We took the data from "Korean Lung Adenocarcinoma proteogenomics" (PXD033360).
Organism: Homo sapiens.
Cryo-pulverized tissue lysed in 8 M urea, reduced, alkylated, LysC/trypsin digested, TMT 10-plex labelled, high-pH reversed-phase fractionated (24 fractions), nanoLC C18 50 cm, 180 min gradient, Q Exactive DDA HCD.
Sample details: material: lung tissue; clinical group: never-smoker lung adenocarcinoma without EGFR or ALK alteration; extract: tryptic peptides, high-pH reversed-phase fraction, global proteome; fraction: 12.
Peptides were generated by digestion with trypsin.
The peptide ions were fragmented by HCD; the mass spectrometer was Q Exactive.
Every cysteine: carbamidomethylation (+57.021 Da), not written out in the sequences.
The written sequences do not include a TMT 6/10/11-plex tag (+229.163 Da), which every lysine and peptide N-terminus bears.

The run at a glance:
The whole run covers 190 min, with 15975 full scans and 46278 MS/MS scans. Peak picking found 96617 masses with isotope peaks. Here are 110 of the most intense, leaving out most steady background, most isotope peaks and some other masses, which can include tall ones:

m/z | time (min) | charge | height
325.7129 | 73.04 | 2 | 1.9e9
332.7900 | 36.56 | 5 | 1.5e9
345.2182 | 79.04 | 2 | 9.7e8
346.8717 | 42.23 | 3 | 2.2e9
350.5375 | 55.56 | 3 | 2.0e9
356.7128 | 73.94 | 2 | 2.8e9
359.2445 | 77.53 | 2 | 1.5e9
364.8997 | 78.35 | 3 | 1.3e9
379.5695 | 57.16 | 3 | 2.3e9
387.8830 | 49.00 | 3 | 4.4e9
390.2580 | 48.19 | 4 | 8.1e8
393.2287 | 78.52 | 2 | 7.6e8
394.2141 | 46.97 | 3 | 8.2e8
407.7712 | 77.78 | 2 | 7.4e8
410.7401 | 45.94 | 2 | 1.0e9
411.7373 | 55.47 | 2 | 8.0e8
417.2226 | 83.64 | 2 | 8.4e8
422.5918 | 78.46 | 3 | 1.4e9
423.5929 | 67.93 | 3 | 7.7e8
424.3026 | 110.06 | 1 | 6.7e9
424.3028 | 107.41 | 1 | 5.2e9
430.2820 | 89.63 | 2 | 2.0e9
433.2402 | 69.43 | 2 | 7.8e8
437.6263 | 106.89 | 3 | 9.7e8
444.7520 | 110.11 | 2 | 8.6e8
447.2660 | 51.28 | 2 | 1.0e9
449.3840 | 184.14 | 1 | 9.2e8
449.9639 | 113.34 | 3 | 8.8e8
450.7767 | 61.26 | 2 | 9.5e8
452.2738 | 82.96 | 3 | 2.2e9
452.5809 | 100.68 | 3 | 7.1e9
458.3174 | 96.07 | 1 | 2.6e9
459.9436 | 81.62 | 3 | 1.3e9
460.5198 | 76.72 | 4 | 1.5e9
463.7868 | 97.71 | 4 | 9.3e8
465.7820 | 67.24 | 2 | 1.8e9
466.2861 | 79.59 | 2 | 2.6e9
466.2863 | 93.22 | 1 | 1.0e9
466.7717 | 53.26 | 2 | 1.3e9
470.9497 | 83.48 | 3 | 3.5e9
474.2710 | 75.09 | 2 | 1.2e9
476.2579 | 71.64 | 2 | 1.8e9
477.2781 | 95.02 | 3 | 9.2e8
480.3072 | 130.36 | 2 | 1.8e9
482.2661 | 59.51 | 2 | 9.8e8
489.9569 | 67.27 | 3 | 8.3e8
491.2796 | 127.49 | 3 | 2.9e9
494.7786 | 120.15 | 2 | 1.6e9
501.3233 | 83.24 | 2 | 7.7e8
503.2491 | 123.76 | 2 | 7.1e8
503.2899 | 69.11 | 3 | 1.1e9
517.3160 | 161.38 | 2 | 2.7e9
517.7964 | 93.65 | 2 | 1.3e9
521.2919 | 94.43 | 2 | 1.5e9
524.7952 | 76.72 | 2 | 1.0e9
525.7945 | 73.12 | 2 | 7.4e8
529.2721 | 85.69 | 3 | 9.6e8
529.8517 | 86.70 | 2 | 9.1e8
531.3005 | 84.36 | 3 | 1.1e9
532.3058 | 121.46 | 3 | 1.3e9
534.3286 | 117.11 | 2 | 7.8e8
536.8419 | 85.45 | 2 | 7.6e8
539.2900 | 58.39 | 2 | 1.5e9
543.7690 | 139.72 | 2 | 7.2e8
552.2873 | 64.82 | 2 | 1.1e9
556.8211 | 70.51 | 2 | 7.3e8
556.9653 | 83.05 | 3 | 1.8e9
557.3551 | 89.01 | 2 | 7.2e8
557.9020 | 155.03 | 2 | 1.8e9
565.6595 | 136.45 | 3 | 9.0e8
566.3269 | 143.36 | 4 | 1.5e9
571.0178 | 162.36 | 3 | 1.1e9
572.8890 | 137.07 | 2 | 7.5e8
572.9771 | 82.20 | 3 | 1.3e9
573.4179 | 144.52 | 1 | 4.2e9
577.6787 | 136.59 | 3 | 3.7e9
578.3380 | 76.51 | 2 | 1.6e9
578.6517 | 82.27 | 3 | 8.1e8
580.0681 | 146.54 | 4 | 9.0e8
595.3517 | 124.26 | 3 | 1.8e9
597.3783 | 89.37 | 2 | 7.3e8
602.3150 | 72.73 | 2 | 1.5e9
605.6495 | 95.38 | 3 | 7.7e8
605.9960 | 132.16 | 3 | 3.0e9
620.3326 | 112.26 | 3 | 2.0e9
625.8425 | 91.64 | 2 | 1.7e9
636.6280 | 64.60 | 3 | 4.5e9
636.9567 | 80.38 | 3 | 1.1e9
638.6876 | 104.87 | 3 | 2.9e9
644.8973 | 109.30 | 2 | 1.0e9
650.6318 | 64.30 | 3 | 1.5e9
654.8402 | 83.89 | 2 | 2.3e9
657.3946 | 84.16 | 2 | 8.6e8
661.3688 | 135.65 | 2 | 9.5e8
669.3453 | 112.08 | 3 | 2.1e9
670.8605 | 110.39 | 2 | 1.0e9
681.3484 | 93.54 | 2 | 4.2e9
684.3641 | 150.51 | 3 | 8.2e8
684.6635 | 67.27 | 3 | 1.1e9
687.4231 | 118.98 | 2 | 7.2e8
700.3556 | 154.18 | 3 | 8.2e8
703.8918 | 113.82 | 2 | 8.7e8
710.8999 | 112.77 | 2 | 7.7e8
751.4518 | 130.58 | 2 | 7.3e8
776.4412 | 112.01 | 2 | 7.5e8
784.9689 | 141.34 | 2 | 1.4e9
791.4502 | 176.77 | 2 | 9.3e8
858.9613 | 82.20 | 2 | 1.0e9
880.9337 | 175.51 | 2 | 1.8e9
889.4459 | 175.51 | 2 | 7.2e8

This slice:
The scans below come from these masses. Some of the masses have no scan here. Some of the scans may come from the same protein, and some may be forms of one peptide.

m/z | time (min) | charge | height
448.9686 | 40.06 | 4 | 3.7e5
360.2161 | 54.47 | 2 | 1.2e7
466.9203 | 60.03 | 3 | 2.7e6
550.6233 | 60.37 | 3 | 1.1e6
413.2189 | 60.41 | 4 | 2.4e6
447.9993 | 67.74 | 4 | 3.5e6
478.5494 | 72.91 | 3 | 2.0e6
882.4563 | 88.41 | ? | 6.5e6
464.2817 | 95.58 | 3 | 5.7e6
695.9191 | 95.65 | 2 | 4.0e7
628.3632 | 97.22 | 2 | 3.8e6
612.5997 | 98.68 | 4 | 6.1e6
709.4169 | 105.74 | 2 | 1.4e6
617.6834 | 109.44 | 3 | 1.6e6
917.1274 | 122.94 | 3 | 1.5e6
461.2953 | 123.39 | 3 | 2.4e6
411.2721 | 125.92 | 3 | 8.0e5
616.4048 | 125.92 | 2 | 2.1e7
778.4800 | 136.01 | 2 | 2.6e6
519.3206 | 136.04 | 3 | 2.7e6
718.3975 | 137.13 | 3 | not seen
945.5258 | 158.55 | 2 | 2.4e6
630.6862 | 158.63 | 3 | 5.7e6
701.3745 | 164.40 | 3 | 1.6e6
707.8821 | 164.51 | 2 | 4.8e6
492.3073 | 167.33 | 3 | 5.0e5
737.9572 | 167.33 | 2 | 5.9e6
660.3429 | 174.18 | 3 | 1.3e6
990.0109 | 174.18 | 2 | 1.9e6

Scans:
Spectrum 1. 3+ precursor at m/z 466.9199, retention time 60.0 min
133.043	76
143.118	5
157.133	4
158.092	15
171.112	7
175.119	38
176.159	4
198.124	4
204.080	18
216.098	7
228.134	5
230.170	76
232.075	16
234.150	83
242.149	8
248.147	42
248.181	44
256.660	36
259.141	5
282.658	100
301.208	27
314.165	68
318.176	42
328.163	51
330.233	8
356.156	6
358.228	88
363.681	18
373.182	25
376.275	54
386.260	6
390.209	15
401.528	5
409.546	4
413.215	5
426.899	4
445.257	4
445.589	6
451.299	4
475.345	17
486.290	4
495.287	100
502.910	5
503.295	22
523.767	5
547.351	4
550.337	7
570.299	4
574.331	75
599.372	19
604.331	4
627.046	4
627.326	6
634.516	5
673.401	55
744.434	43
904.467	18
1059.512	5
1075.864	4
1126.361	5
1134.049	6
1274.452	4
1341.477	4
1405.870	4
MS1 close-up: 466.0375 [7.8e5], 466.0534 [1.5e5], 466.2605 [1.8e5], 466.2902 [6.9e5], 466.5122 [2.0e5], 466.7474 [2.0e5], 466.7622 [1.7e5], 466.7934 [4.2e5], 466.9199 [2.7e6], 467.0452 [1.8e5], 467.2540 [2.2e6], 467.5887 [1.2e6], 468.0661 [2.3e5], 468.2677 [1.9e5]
Possible sequences:
1. AGHCAVAINTR, almost certain
Assigned peaks: 175.119 [y1], 390.209 [y3], 503.295 [y4], 574.331 [y5], 673.401 [y6], 744.434 [y7], 904.467 [y8], 301.208 [b1], 358.228 [b2], 495.287 [b3], 248.147 [b3++], 328.163 [b4++], 363.681 [b5++], 413.215 [b6++], 158.092 [y1-NH3], 259.141 [y2-NH3], 373.182 [y3-NH3], 330.233 [a2], 143.118 [internal-AV-CO], 171.112 [internal-AV], 204.080 [internal-CA-CO], 216.098 [internal-NT], 228.134 [internal-IN], 232.075 [internal-CA], 242.149 [internal-AVA], 133.043 [immonium C(cam)], 230.170 [tag ion]

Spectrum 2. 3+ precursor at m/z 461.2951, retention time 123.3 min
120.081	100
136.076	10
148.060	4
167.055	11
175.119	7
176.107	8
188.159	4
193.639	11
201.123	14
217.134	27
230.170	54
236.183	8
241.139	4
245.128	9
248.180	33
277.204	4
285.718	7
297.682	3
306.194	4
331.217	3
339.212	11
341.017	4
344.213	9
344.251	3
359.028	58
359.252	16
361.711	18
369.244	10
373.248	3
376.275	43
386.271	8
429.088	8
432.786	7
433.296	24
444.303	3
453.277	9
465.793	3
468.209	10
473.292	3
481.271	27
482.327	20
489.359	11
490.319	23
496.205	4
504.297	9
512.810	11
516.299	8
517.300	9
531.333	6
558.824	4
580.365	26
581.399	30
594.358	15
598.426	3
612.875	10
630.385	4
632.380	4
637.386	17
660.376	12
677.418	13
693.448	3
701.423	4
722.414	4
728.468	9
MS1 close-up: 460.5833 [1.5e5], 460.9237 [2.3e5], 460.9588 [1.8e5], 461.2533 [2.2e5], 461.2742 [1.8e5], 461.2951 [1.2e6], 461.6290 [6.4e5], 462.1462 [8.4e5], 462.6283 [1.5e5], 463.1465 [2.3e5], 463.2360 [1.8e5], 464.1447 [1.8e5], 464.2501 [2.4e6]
Possible sequences:
1. RLVFFNK, almost certain
Assigned peaks: 376.275 [y1], 490.319 [y2], 637.386 [y3], 386.271 [b1], 193.639 [b1++], 598.426 [b3], 373.248 [b4++], 359.252 [y1-NH3], 473.292 [y2-NH3], 482.327 [b2-NH3], 581.399 [b3-NH3], 728.468 [b4-NH3], 120.081 [immonium F], 230.170 [tag ion]

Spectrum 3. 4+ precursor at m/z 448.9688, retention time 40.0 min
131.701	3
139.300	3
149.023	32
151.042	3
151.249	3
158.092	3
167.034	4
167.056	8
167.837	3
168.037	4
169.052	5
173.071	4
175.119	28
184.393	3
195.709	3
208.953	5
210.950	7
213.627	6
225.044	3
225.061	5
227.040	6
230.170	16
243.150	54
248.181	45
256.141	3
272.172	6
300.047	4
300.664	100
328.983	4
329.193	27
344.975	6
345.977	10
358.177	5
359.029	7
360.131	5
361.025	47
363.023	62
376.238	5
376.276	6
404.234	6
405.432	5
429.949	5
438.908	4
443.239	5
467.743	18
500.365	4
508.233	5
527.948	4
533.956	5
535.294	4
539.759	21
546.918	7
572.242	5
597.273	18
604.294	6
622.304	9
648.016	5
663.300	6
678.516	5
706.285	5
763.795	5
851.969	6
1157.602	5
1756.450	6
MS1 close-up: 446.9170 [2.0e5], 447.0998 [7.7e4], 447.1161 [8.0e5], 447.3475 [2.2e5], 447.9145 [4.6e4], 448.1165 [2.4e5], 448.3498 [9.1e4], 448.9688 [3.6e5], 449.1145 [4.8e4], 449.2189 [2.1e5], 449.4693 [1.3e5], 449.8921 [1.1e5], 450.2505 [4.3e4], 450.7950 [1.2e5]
Possible sequences:
1. SSW(+31.99)RNADDDRGPR, highly likely
Assigned peaks: 175.119 [y1], 272.172 [y2], 329.193 [y3], 243.150 [y4++], 300.664 [y5++], 358.177 [y6++], 508.233 [y9++], 404.234 [b2], 622.304 [b3], 539.759 [b7++], 597.273 [b8++], 158.092 [y1-NH3], 604.294 [b3-H2O], 376.238 [a2], 230.170 [tag ion]

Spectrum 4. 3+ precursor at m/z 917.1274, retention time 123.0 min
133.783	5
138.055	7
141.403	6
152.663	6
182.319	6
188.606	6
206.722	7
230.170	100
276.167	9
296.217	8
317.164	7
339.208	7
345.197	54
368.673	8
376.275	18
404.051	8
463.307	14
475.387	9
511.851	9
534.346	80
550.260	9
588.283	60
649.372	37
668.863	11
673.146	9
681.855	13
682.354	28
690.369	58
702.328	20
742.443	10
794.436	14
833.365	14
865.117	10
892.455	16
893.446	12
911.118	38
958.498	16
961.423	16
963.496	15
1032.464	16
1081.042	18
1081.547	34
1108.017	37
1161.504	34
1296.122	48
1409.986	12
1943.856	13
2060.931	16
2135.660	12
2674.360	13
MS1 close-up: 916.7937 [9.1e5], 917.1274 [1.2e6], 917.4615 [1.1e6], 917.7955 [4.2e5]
Possible sequences:
1. DQDNMQAELNRLQAENDASK as its M+1 isotope, almost certain
Assigned peaks: 376.275 [y1], 463.307 [y2], 534.346 [y3], 649.372 [y4], 892.455 [y6], 963.496 [y7], 794.436 [y12++], 958.498 [y15++], 1081.042 [y17++], 345.197 [b1], 588.283 [b3], 702.328 [b4], 833.365 [b5], 961.423 [b6], 1032.464 [b7], 1161.504 [b8], 893.446 [b13++], 1108.017 [b17++], 911.118 [precursor-NH3+++], 230.170 [tag ion], 1081.547 [y17++ 13C]

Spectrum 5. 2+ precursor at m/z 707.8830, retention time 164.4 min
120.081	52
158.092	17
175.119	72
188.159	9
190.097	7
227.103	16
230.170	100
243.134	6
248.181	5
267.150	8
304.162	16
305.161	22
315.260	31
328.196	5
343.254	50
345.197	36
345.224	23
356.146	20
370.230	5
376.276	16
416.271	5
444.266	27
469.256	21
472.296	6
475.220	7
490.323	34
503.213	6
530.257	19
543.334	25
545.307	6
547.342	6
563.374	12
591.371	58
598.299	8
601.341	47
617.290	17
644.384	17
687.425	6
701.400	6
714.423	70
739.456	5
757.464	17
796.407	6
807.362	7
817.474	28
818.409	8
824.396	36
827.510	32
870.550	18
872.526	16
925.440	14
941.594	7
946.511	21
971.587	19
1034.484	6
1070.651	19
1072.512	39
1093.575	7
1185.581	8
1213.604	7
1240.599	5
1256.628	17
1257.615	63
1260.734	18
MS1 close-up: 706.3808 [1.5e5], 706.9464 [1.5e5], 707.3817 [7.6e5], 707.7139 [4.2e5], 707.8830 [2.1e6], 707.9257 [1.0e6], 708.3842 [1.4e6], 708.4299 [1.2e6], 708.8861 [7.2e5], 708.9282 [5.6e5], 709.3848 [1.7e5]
Possible sequences:
1. LFTPEEFFR, almost certain
Assigned peaks: 175.119 [y1], 469.256 [y3], 598.299 [y4], 824.396 [y6], 925.440 [y7], 1072.512 [y8], 343.254 [b1], 490.323 [b2], 591.371 [b3], 817.474 [b5], 946.511 [b6], 1093.575 [b7], 158.092 [y1-NH3], 305.161 [y2-NH3], 807.362 [y6-NH3], 315.260 [a1], 563.374 [a3], 356.146 [internal-PEE], 475.220 [internal-FTPE], 503.213 [internal-PEEF], 120.081 [immonium F], 230.170 [tag ion]
Another precursor seems to contribute: DVVTLLAEGLR (2+), giving 345.224 [y3], 444.266 [b2], 543.334 [b3], 545.307 [y5], 644.384 [b4], 757.464 [b5], 870.550 [b6], 872.526 [y8], 971.587 [y9], 1070.651 [y10]

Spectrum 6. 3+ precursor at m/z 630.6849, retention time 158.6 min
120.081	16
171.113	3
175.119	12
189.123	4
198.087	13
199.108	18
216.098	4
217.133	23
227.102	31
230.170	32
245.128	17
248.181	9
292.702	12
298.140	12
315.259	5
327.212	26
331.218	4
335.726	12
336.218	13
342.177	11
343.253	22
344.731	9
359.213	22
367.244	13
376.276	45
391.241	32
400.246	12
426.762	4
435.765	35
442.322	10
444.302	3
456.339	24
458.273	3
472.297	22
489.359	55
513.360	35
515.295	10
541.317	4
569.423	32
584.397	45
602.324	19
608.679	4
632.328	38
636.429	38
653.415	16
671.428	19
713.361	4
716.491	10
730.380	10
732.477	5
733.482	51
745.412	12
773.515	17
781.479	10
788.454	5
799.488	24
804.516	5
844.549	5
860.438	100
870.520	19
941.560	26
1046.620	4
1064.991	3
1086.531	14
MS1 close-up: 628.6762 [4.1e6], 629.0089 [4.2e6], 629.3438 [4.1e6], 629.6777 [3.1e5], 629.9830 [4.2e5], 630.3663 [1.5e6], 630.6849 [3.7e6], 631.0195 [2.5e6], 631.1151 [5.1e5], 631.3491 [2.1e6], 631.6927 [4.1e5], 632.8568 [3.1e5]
Possible sequences:
1. EICLDPEAPFLK, almost certain
Assigned peaks: 376.276 [y1], 489.359 [y2], 636.429 [y3], 733.482 [y4], 367.244 [y4++], 804.516 [y5], 359.213 [b1], 472.297 [b2], 632.328 [b3], 745.412 [b4], 860.438 [b5], 1086.531 [b7], 458.273 [y6-H2O++], 331.218 [a1], 444.302 [a2], 298.140 [internal-PEA], 120.081 [immonium F], 230.170 [tag ion]

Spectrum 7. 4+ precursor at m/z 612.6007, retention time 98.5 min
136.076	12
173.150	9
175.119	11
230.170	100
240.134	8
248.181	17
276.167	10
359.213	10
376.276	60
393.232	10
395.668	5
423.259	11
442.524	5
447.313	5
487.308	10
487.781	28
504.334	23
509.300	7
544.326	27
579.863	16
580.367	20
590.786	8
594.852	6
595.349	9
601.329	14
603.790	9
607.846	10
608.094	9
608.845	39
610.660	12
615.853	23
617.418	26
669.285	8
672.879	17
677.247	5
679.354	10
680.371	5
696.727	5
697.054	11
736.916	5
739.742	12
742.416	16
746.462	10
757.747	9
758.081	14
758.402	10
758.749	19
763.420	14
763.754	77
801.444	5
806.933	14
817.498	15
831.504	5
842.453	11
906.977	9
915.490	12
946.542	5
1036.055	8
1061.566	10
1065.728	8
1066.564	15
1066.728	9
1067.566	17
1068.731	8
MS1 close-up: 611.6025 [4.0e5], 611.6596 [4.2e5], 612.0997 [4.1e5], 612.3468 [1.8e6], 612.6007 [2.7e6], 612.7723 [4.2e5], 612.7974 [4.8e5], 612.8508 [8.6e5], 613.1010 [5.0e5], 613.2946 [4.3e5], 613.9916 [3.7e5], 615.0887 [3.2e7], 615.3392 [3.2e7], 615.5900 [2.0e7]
Possible sequences:
1. EKEELEQREAELQK as its M+1 isotope, almost certain
Assigned peaks: 376.276 [y1], 504.334 [y2], 617.418 [y3], 746.462 [y4], 817.498 [y5], 946.542 [y6], 615.853 [y8++], 680.371 [y9++], 736.916 [y10++], 801.444 [y11++], 696.727 [y13+++], 359.213 [b1], 423.259 [b3++], 487.781 [b4++], 544.326 [b5++], 608.845 [b6++], 672.879 [b7++], 915.490 [b11++], 610.660 [b11+++], 1036.055 [b13++], 487.308 [y2-NH3], 742.416 [b8-NH3++], 806.933 [b9-NH3++], 842.453 [b10-NH3++], 906.977 [b11-NH3++], 607.846 [precursor-H2O++++], 608.094 [precursor-NH3++++], 230.170 [tag ion]

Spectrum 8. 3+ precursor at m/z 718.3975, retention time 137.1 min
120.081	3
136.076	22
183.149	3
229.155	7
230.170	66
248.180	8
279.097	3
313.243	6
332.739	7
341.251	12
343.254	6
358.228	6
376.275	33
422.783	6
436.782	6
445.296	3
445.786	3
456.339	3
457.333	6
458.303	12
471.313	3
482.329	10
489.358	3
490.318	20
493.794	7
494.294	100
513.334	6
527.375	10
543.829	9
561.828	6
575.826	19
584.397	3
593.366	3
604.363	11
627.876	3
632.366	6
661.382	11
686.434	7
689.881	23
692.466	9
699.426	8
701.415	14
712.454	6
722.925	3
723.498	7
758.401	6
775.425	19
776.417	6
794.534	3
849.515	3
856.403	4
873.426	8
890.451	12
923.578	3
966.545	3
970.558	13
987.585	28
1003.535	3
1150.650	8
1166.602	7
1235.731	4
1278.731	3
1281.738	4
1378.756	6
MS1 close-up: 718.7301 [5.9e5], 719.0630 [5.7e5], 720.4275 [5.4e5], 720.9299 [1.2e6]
Possible sequences:
1. LRPIYDYLDNGNNK, almost certain
Assigned peaks: 376.275 [y1], 490.318 [y2], 604.363 [y3], 661.382 [y4], 775.425 [y5], 890.451 [y6], 1003.535 [y7], 1166.602 [y8], 343.254 [b1], 436.782 [b5++], 987.585 [b6], 494.294 [b6++], 1150.650 [b7], 575.826 [b7++], 632.366 [b8++], 1378.756 [b9], 689.881 [b9++], 758.401 [y5-NH3], 873.426 [y6-NH3], 482.329 [b2-NH3], 692.466 [b4-NH3], 970.558 [b6-NH3], 279.097 [internal-YD], 136.076 [immonium Y], 230.170 [tag ion]

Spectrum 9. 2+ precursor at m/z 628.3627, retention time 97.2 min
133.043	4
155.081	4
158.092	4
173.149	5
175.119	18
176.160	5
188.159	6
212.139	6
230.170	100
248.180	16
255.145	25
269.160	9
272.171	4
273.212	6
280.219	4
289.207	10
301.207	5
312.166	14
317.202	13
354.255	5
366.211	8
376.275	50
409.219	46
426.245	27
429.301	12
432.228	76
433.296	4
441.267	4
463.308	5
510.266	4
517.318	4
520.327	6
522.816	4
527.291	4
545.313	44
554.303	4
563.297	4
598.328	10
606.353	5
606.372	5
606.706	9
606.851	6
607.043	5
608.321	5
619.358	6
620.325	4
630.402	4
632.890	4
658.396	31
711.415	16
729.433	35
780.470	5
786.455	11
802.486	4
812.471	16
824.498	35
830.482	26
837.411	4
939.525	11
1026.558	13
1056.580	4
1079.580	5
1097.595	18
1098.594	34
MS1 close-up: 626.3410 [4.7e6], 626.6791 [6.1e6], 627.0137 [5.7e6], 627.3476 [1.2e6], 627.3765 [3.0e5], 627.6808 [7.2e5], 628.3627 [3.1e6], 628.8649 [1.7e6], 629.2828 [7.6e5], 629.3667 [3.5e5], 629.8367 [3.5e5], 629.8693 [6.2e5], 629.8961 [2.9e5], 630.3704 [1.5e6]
Possible sequences:
1. SDIIATPGPR, almost certain
Assigned peaks: 175.119 [y1], 272.171 [y2], 426.245 [y4], 527.291 [y5], 598.328 [y6], 711.415 [y7], 824.498 [y8], 939.525 [y9], 317.202 [b1], 432.228 [b2], 545.313 [b3], 658.396 [b4], 729.433 [b5], 830.482 [b6], 158.092 [y1-NH3], 255.145 [y2-NH3], 312.166 [y3-NH3], 409.219 [y4-NH3], 510.266 [y5-NH3], 812.471 [b6-H2O], 289.207 [a1], 517.318 [a3], 630.402 [a4], 802.486 [a6], 619.358 [precursor-H2O++], 155.081 [internal-PG], 230.170 [tag ion]

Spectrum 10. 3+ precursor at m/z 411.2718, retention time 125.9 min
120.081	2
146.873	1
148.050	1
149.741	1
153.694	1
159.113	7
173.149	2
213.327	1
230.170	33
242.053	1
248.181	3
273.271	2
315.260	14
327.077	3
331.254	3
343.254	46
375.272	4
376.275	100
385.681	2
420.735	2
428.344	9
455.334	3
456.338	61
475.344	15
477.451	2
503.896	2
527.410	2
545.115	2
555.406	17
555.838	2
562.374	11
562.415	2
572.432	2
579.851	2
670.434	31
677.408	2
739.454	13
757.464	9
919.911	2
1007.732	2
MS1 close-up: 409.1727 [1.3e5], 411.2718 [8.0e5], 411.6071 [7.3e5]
Possible sequences:
1. LIVDSVK, almost certain
Assigned peaks: 376.275 [y1], 475.344 [y2], 562.374 [y3], 677.408 [y4], 343.254 [b1], 456.338 [b2], 555.406 [b3], 670.434 [b4], 757.464 [b5], 739.454 [b5-H2O], 315.260 [a1], 428.344 [a2], 527.410 [a3], 230.170 [tag ion]

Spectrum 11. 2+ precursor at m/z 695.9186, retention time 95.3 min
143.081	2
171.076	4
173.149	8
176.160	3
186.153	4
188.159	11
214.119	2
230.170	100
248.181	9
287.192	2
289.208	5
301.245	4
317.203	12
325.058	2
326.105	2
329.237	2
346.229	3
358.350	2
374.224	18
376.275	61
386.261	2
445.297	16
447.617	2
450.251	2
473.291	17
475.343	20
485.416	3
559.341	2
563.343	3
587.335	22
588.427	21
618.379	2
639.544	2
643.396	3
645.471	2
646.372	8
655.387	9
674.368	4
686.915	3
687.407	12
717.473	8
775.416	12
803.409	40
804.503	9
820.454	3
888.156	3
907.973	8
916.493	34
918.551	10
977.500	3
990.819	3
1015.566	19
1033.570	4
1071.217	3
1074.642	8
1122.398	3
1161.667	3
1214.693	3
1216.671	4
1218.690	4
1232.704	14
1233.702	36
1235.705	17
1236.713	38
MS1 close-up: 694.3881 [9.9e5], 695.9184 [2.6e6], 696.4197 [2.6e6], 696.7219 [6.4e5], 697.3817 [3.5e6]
Possible sequences:
1. SGVNSELVK, almost certain
Assigned peaks: 376.275 [y1], 475.343 [y2], 588.427 [y3], 717.473 [y4], 804.503 [y5], 918.551 [y6], 1074.642 [y8], 317.203 [b1], 374.224 [b2], 473.291 [b3], 587.335 [b4], 674.368 [b5], 803.409 [b6], 916.493 [b7], 1015.566 [b8], 289.208 [a1], 346.229 [a2], 445.297 [a3], 559.341 [a4], 646.372 [a5], 775.416 [a6], 686.915 [precursor-H2O++], 687.407 [precursor-NH3++], 214.119 [internal-VN], 230.170 [tag ion]

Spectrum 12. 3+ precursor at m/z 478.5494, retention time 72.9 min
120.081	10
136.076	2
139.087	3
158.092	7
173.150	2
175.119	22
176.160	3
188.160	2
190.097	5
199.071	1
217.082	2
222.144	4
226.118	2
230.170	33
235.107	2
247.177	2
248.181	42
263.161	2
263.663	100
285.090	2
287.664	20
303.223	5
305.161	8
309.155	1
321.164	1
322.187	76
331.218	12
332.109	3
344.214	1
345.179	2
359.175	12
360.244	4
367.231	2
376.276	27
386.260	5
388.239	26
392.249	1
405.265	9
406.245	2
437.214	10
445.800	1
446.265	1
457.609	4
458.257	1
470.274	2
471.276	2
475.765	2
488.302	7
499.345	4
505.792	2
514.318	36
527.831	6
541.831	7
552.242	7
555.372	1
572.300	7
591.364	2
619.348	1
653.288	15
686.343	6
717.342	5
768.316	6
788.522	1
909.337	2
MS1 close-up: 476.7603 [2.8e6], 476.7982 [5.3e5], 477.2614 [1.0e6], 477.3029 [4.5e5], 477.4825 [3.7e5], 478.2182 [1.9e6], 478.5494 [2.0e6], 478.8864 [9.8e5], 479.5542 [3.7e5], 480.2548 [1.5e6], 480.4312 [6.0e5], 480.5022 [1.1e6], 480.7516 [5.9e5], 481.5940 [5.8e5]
Possible sequences:
1. TGMM(+15.99)DTDDFR, about even
2. TGM(+15.99)MDTDDFR, about even
Assigned peaks for the first candidate: 175.119 [y1], 322.187 [y2], 437.214 [y3], 552.242 [y4], 653.288 [y5], 768.316 [y6], 331.218 [b1], 388.239 [b2], 158.092 [y1-NH3], 305.161 [y2-NH3], 717.342 [b5-CH4SO], 303.223 [a1], 360.244 [a2], 332.109 [internal-DTD], 120.081 [immonium F], 230.170 [tag ion]

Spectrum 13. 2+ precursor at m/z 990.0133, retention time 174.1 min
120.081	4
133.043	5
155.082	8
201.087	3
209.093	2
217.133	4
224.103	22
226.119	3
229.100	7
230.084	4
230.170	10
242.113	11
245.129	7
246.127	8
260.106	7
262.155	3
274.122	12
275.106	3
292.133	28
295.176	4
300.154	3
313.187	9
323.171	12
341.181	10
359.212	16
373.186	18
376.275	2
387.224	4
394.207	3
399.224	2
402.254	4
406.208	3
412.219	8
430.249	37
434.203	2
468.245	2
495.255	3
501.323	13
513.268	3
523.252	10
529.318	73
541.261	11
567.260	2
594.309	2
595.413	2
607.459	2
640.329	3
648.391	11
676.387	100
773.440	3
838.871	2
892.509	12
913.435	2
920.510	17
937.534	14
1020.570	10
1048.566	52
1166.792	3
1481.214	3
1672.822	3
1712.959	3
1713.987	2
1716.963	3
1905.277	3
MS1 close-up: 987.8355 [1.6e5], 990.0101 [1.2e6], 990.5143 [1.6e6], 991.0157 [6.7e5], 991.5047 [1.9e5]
Possible sequences:
1. EAVFPFQPGSVAEVCI, almost certain
Assigned peaks: 292.133 [y2], 359.212 [b1], 430.249 [b2], 529.318 [b3], 676.387 [b4], 773.440 [b5], 920.510 [b6], 1048.566 [b7], 274.122 [y2-H2O], 402.254 [a2], 501.323 [a3], 648.391 [a4], 892.509 [a6], 1020.570 [a7], 155.082 [internal-PG], 201.087 [internal-AE], 217.133 [internal-FP-CO], 224.103 [internal-PGS-H2O], 226.119 [internal-QP], 242.113 [internal-PGS], 245.129 [internal-FP], 260.106 [internal-VC], 300.154 [internal-VAE], 341.181 [internal-PGSV], 373.186 [internal-PFQ], 399.224 [internal-VAEV], 412.219 [internal-PGSVA], 541.261 [internal-PGSVAE], 120.081 [immonium F], 133.043 [immonium C(cam)], 230.170 [tag ion]

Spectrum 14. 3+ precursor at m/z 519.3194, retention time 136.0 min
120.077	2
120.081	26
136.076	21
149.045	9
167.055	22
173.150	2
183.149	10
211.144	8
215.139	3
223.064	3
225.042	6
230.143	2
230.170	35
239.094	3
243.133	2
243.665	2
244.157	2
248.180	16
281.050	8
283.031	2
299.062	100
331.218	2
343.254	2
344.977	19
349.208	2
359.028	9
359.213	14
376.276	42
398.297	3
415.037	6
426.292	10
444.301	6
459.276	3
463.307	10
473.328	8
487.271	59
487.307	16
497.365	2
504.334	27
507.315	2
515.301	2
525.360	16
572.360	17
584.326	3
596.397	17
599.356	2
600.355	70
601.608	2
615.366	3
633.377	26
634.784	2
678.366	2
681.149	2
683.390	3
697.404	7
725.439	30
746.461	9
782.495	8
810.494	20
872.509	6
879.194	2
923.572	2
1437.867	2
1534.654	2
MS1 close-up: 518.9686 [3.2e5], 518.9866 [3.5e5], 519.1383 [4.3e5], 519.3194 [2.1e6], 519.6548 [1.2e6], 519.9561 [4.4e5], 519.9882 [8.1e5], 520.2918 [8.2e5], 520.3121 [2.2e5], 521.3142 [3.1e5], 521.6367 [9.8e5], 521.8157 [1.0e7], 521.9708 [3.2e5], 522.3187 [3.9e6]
Possible sequences:
1. EQIPLLEQK, almost certain
Assigned peaks: 376.276 [y1], 504.334 [y2], 633.377 [y3], 746.461 [y4], 359.213 [b1], 487.271 [b2], 600.355 [b3], 697.404 [b4], 810.494 [b5], 923.572 [b6], 487.307 [y2-NH3], 244.157 [y2-NH3++], 615.366 [y3-H2O], 331.218 [a1], 459.276 [a2], 572.360 [a3], 782.495 [a5], 183.149 [internal-IP-CO], 211.144 [internal-IP], 215.139 [internal-LE-CO], 243.133 [internal-LE], 230.170 [tag ion]

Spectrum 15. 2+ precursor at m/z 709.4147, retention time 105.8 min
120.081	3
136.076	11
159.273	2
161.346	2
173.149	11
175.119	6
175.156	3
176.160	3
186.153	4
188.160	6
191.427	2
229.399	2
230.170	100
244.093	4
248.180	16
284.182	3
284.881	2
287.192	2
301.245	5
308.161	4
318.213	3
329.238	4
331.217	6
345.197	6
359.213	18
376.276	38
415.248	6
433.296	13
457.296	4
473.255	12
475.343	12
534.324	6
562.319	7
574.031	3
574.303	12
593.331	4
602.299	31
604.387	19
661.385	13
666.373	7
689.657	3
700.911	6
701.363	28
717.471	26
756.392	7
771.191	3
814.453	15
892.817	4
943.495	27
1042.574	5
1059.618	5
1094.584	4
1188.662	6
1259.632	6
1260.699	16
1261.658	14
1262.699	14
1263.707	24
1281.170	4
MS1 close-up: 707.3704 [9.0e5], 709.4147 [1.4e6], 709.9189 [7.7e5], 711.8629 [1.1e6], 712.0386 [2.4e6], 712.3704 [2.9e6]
Possible sequences:
1. ENEVIEVK, highly likely
Assigned peaks: 376.276 [y1], 475.343 [y2], 604.387 [y3], 717.471 [y4], 1059.618 [y7], 359.213 [b1], 473.255 [b2], 602.299 [b3], 701.363 [b4], 814.453 [b5], 943.495 [b6], 331.217 [a1], 574.303 [a3], 700.911 [precursor-NH3++], 244.093 [internal-NE], 230.170 [tag ion]

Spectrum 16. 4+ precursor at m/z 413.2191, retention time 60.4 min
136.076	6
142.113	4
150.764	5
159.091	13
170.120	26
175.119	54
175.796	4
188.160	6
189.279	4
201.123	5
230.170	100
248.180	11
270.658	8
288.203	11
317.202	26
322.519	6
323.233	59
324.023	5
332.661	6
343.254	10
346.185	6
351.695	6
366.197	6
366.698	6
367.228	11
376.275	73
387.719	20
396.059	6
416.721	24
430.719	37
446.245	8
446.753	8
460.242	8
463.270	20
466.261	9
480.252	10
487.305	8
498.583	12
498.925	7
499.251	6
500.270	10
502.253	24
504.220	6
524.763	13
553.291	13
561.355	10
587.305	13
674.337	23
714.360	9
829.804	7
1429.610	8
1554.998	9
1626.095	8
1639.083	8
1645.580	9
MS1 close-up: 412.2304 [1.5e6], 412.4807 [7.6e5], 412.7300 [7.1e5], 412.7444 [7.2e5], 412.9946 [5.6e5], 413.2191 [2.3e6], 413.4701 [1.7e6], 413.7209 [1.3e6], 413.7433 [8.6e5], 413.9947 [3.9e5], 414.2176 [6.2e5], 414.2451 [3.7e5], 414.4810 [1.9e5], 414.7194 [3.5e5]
Possible sequences:
1. SEREEVSSWRR, almost certain
Assigned peaks: 175.119 [y1], 346.185 [y5++], 460.242 [y7++], 524.763 [y8++], 317.202 [b1], 446.245 [b2], 366.197 [b4++], 430.719 [b5++], 480.252 [b6++], 500.270 [y3-NH3], 587.305 [y4-NH3], 674.337 [y5-NH3], 714.360 [b4-NH3], 159.091 [immonium W], 230.170 [tag ion]

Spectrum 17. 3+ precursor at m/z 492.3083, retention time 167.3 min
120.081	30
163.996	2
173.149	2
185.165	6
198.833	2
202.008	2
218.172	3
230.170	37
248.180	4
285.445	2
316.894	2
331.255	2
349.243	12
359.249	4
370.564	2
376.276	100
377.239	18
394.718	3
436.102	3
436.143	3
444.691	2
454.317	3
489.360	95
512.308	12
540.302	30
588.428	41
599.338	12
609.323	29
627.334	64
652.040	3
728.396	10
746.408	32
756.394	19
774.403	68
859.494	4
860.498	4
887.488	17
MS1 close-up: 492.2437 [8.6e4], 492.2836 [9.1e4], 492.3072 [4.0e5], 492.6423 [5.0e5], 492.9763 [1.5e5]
Possible sequences:
1. FYSFLVLK, almost certain
Assigned peaks: 376.276 [y1], 489.360 [y2], 588.428 [y3], 377.239 [b1], 540.302 [b2], 627.334 [b3], 774.403 [b4], 887.488 [b5], 359.249 [y1-NH3], 609.323 [b3-H2O], 756.394 [b4-H2O], 349.243 [a1], 512.308 [a2], 599.338 [a3], 746.408 [a4], 859.494 [a5], 120.081 [immonium F], 230.170 [tag ion], 860.498 [a5 13C]

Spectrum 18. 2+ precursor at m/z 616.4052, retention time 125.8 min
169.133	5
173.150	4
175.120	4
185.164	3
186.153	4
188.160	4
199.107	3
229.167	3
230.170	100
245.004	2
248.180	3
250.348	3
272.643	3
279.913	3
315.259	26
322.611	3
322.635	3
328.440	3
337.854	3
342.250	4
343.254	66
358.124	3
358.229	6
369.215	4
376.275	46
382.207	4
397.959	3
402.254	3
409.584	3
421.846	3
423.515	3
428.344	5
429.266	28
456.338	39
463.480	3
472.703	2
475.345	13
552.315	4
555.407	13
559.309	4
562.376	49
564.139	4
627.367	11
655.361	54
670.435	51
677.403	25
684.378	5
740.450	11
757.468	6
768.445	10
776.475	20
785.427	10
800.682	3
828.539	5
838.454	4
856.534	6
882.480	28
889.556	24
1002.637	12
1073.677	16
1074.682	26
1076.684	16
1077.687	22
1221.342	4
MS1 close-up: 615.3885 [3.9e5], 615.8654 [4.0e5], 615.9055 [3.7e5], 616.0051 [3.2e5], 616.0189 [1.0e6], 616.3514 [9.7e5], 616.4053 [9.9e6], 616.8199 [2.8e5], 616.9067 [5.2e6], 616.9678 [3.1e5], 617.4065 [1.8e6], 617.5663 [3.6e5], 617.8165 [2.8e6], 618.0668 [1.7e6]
Same neutral mass as scan 10, in a different charge state and at about the same time. The peaks in common include that scan's b2, b3, b4, b5, y1, y2, y3 and y4.
Possible sequences:
1. LIVDSVK, almost certain
Assigned peaks: 376.275 [y1], 475.345 [y2], 562.376 [y3], 677.403 [y4], 776.475 [y5], 889.556 [y6], 343.254 [b1], 456.338 [b2], 555.407 [b3], 670.435 [b4], 757.468 [b5], 856.534 [b6], 315.259 [a1], 428.344 [a2], 828.539 [a6], 230.170 [tag ion]

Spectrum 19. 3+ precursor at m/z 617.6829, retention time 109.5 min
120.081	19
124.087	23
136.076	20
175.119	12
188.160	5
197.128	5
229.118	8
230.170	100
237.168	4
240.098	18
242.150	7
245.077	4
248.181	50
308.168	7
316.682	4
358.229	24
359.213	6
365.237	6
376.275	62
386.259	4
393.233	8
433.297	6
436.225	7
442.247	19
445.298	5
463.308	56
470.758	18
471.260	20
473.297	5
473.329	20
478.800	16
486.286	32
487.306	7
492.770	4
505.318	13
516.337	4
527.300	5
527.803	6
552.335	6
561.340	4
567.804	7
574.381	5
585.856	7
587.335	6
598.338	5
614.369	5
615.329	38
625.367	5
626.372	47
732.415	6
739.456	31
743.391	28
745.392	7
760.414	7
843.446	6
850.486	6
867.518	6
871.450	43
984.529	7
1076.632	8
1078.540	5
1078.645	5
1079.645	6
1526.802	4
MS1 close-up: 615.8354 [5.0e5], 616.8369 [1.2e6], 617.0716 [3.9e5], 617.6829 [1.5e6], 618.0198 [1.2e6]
Possible sequences:
1. QQEQQLQLYSK, almost certain
Assigned peaks: 376.275 [y1], 463.308 [y2], 626.372 [y3], 739.456 [y4], 867.518 [y5], 358.229 [b1], 486.286 [b2], 615.329 [b3], 743.391 [b4], 871.450 [b5], 984.529 [b6], 445.298 [y2-H2O], 850.486 [y5-NH3], 587.335 [a3], 242.150 [internal-QL], 136.076 [immonium Y], 230.170 [tag ion]

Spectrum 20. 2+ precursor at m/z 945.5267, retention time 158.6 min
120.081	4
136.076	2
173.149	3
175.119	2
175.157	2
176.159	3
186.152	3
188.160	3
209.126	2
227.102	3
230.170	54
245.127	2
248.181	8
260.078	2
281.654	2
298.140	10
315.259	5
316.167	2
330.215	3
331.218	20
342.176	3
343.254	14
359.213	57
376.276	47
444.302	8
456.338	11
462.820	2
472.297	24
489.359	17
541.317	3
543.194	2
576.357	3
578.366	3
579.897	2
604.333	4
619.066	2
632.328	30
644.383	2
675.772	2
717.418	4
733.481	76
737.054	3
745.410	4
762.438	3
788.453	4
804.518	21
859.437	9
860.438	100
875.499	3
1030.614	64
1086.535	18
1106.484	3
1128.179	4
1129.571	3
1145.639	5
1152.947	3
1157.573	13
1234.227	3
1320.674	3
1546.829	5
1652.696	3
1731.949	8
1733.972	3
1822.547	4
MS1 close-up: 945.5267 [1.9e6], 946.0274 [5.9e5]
Same neutral mass as scan 6, at another charge and at about the same time. Recurring here: that scan's b3, b4, b5, b7, y1, y2, y4 and y5.
Possible sequences:
1. EICLDPEAPFLK, almost certain
Assigned peaks: 376.276 [y1], 489.359 [y2], 733.481 [y4], 804.518 [y5], 1030.614 [y7], 1145.639 [y8], 359.213 [b1], 472.297 [b2], 632.328 [b3], 745.410 [b4], 860.438 [b5], 1086.535 [b7], 1157.573 [b8], 331.218 [a1], 444.302 [a2], 604.333 [a3], 717.418 [a4], 1129.571 [a8], 227.102 [internal-PE], 245.127 [internal-PF], 298.140 [internal-PEA], 316.167 [internal-APF], 120.081 [immonium F], 230.170 [tag ion]

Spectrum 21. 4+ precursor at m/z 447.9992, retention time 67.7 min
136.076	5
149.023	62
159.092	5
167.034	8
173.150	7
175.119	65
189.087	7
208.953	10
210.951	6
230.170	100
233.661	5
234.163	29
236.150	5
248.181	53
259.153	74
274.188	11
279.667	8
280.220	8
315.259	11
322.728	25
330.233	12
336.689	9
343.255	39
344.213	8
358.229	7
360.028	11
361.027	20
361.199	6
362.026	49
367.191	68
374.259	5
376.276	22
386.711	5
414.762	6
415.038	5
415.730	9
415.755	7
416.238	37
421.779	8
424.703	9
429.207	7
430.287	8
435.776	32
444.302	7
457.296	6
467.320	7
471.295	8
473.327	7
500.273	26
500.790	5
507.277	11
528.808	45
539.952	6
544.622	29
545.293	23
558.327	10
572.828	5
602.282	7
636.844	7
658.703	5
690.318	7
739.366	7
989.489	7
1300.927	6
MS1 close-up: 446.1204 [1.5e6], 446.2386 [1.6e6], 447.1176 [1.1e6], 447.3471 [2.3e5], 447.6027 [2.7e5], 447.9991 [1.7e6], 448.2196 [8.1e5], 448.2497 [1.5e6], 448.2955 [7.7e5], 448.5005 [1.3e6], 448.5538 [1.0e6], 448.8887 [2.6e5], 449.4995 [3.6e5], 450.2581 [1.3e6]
Possible sequences:
1. KGPEADSEWRR, almost certain
Assigned peaks: 175.119 [y1], 259.153 [y3++], 367.191 [y5++], 424.703 [y6++], 322.728 [b2++], 435.776 [b4++], 471.295 [b5++], 528.808 [b6++], 636.844 [b8++], 500.273 [y3-NH3], 159.092 [immonium W], 230.170 [tag ion]

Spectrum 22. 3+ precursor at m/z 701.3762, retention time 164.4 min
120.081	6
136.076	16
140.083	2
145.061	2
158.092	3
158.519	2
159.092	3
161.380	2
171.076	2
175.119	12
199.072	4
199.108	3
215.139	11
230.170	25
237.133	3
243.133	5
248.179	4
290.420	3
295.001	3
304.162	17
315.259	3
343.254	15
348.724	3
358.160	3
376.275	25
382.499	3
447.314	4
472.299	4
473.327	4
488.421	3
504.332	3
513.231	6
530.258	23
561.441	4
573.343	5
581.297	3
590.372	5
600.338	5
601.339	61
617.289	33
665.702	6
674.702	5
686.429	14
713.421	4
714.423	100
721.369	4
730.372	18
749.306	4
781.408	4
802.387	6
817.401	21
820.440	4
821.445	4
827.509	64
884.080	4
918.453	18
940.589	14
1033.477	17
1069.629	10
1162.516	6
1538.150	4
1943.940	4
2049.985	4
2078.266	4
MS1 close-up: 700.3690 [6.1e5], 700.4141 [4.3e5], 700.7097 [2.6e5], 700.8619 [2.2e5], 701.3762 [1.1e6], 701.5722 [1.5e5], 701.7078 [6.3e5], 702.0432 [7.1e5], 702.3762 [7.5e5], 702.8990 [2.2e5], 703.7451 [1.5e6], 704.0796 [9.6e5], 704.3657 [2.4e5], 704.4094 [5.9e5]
Possible sequences:
1. LEELILEDTSLSPEER, almost certain
Assigned peaks: 175.119 [y1], 304.162 [y2], 530.258 [y4], 617.289 [y5], 730.372 [y6], 817.401 [y7], 918.453 [y8], 1033.477 [y9], 1162.516 [y10], 343.254 [b1], 472.299 [b2], 601.339 [b3], 714.423 [b4], 827.509 [b5], 940.589 [b6], 1069.629 [b7], 158.092 [y1-NH3], 513.231 [y4-NH3], 315.259 [a1], 573.343 [a3], 686.429 [a4], 215.139 [internal-EL-CO], 243.133 [internal-EL], 358.160 [internal-LED], 230.170 [tag ion]

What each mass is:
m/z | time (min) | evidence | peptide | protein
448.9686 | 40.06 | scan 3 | SSW(+31.99)RNADDDRGPR | EIF3A
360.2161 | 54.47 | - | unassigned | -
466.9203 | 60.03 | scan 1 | AGHCAVAINTR | HCFC1
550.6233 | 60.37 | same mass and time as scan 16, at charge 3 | SEREEVSSWRR | EIF3A
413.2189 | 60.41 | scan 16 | SEREEVSSWRR | EIF3A
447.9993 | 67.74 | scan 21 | KGPEADSEWRR | EIF3A
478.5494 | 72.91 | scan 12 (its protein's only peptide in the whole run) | TGMM(+15.99)DTDDFR (site uncertain) | ACTN1 (or a close relative) (rests on one peptide)
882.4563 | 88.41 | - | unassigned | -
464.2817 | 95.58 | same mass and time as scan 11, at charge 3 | SGVNSELVK | DEK
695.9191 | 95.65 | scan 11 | SGVNSELVK | DEK
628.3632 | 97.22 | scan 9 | SDIIATPGPR | RAD21
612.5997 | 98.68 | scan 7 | EKEELEQREAELQK as its M+1 isotope | EIF3A
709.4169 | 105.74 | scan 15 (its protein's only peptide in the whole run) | ENEVIEVK | ZHX2 (rests on one peptide)
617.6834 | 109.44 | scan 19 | QQEQQLQLYSK | NSMAF
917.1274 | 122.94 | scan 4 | DQDNMQAELNRLQAENDASK as its M+1 isotope | KIF5B
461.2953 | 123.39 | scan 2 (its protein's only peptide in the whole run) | RLVFFNK | ZNF687 (rests on one peptide)
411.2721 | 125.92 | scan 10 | LIVDSVK | RAD21
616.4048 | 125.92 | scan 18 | LIVDSVK | RAD21
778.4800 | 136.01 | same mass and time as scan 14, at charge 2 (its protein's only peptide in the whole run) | EQIPLLEQK | MMAA (rests on one peptide)
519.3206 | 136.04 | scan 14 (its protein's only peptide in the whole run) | EQIPLLEQK | MMAA (rests on one peptide)
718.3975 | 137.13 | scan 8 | LRPIYDYLDNGNNK | NAA25
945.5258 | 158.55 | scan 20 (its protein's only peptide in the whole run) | EICLDPEAPFLK | CXCL5 (rests on one peptide)
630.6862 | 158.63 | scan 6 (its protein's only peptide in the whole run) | EICLDPEAPFLK | CXCL5 (rests on one peptide)
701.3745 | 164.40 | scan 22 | LEELILEDTSLSPEER | NAA25
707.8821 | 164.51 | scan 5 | LFTPEEFFR | KITLG
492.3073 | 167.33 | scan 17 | FYSFLVLK | RAD21 (or a close relative)
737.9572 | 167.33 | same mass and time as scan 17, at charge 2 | FYSFLVLK | RAD21 (or a close relative)
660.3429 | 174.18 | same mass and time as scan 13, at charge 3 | EAVFPFQPGSVAEVCI | LGALS1
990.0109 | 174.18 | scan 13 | EAVFPFQPGSVAEVCI | LGALS1

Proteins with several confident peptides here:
- Scans 3, 7, 16 and 21: 4 peptides of Eukaryotic translation initiation factor 3 subunit A (EIF3A, Q14152). These scans cover residues 590-603, 901-911, 1058-1070 and 1302-1312 of its 1382 residues.
- Scans 8 and 22: 2 peptides of N-alpha-acetyltransferase 25, NatB auxiliary subunit (NAA25, Q14CX7). These scans cover residues 15-28 and 920-935 of its 972 residues.
- Scans 9, 10, 17 and 18: 3 peptides of Double-strand-break repair protein rad21 homolog (RAD21, O60216). These scans cover residues 324-330, 597-604 and 618-627 of its 631 residues. 1 of the peptides could also come from a close relative.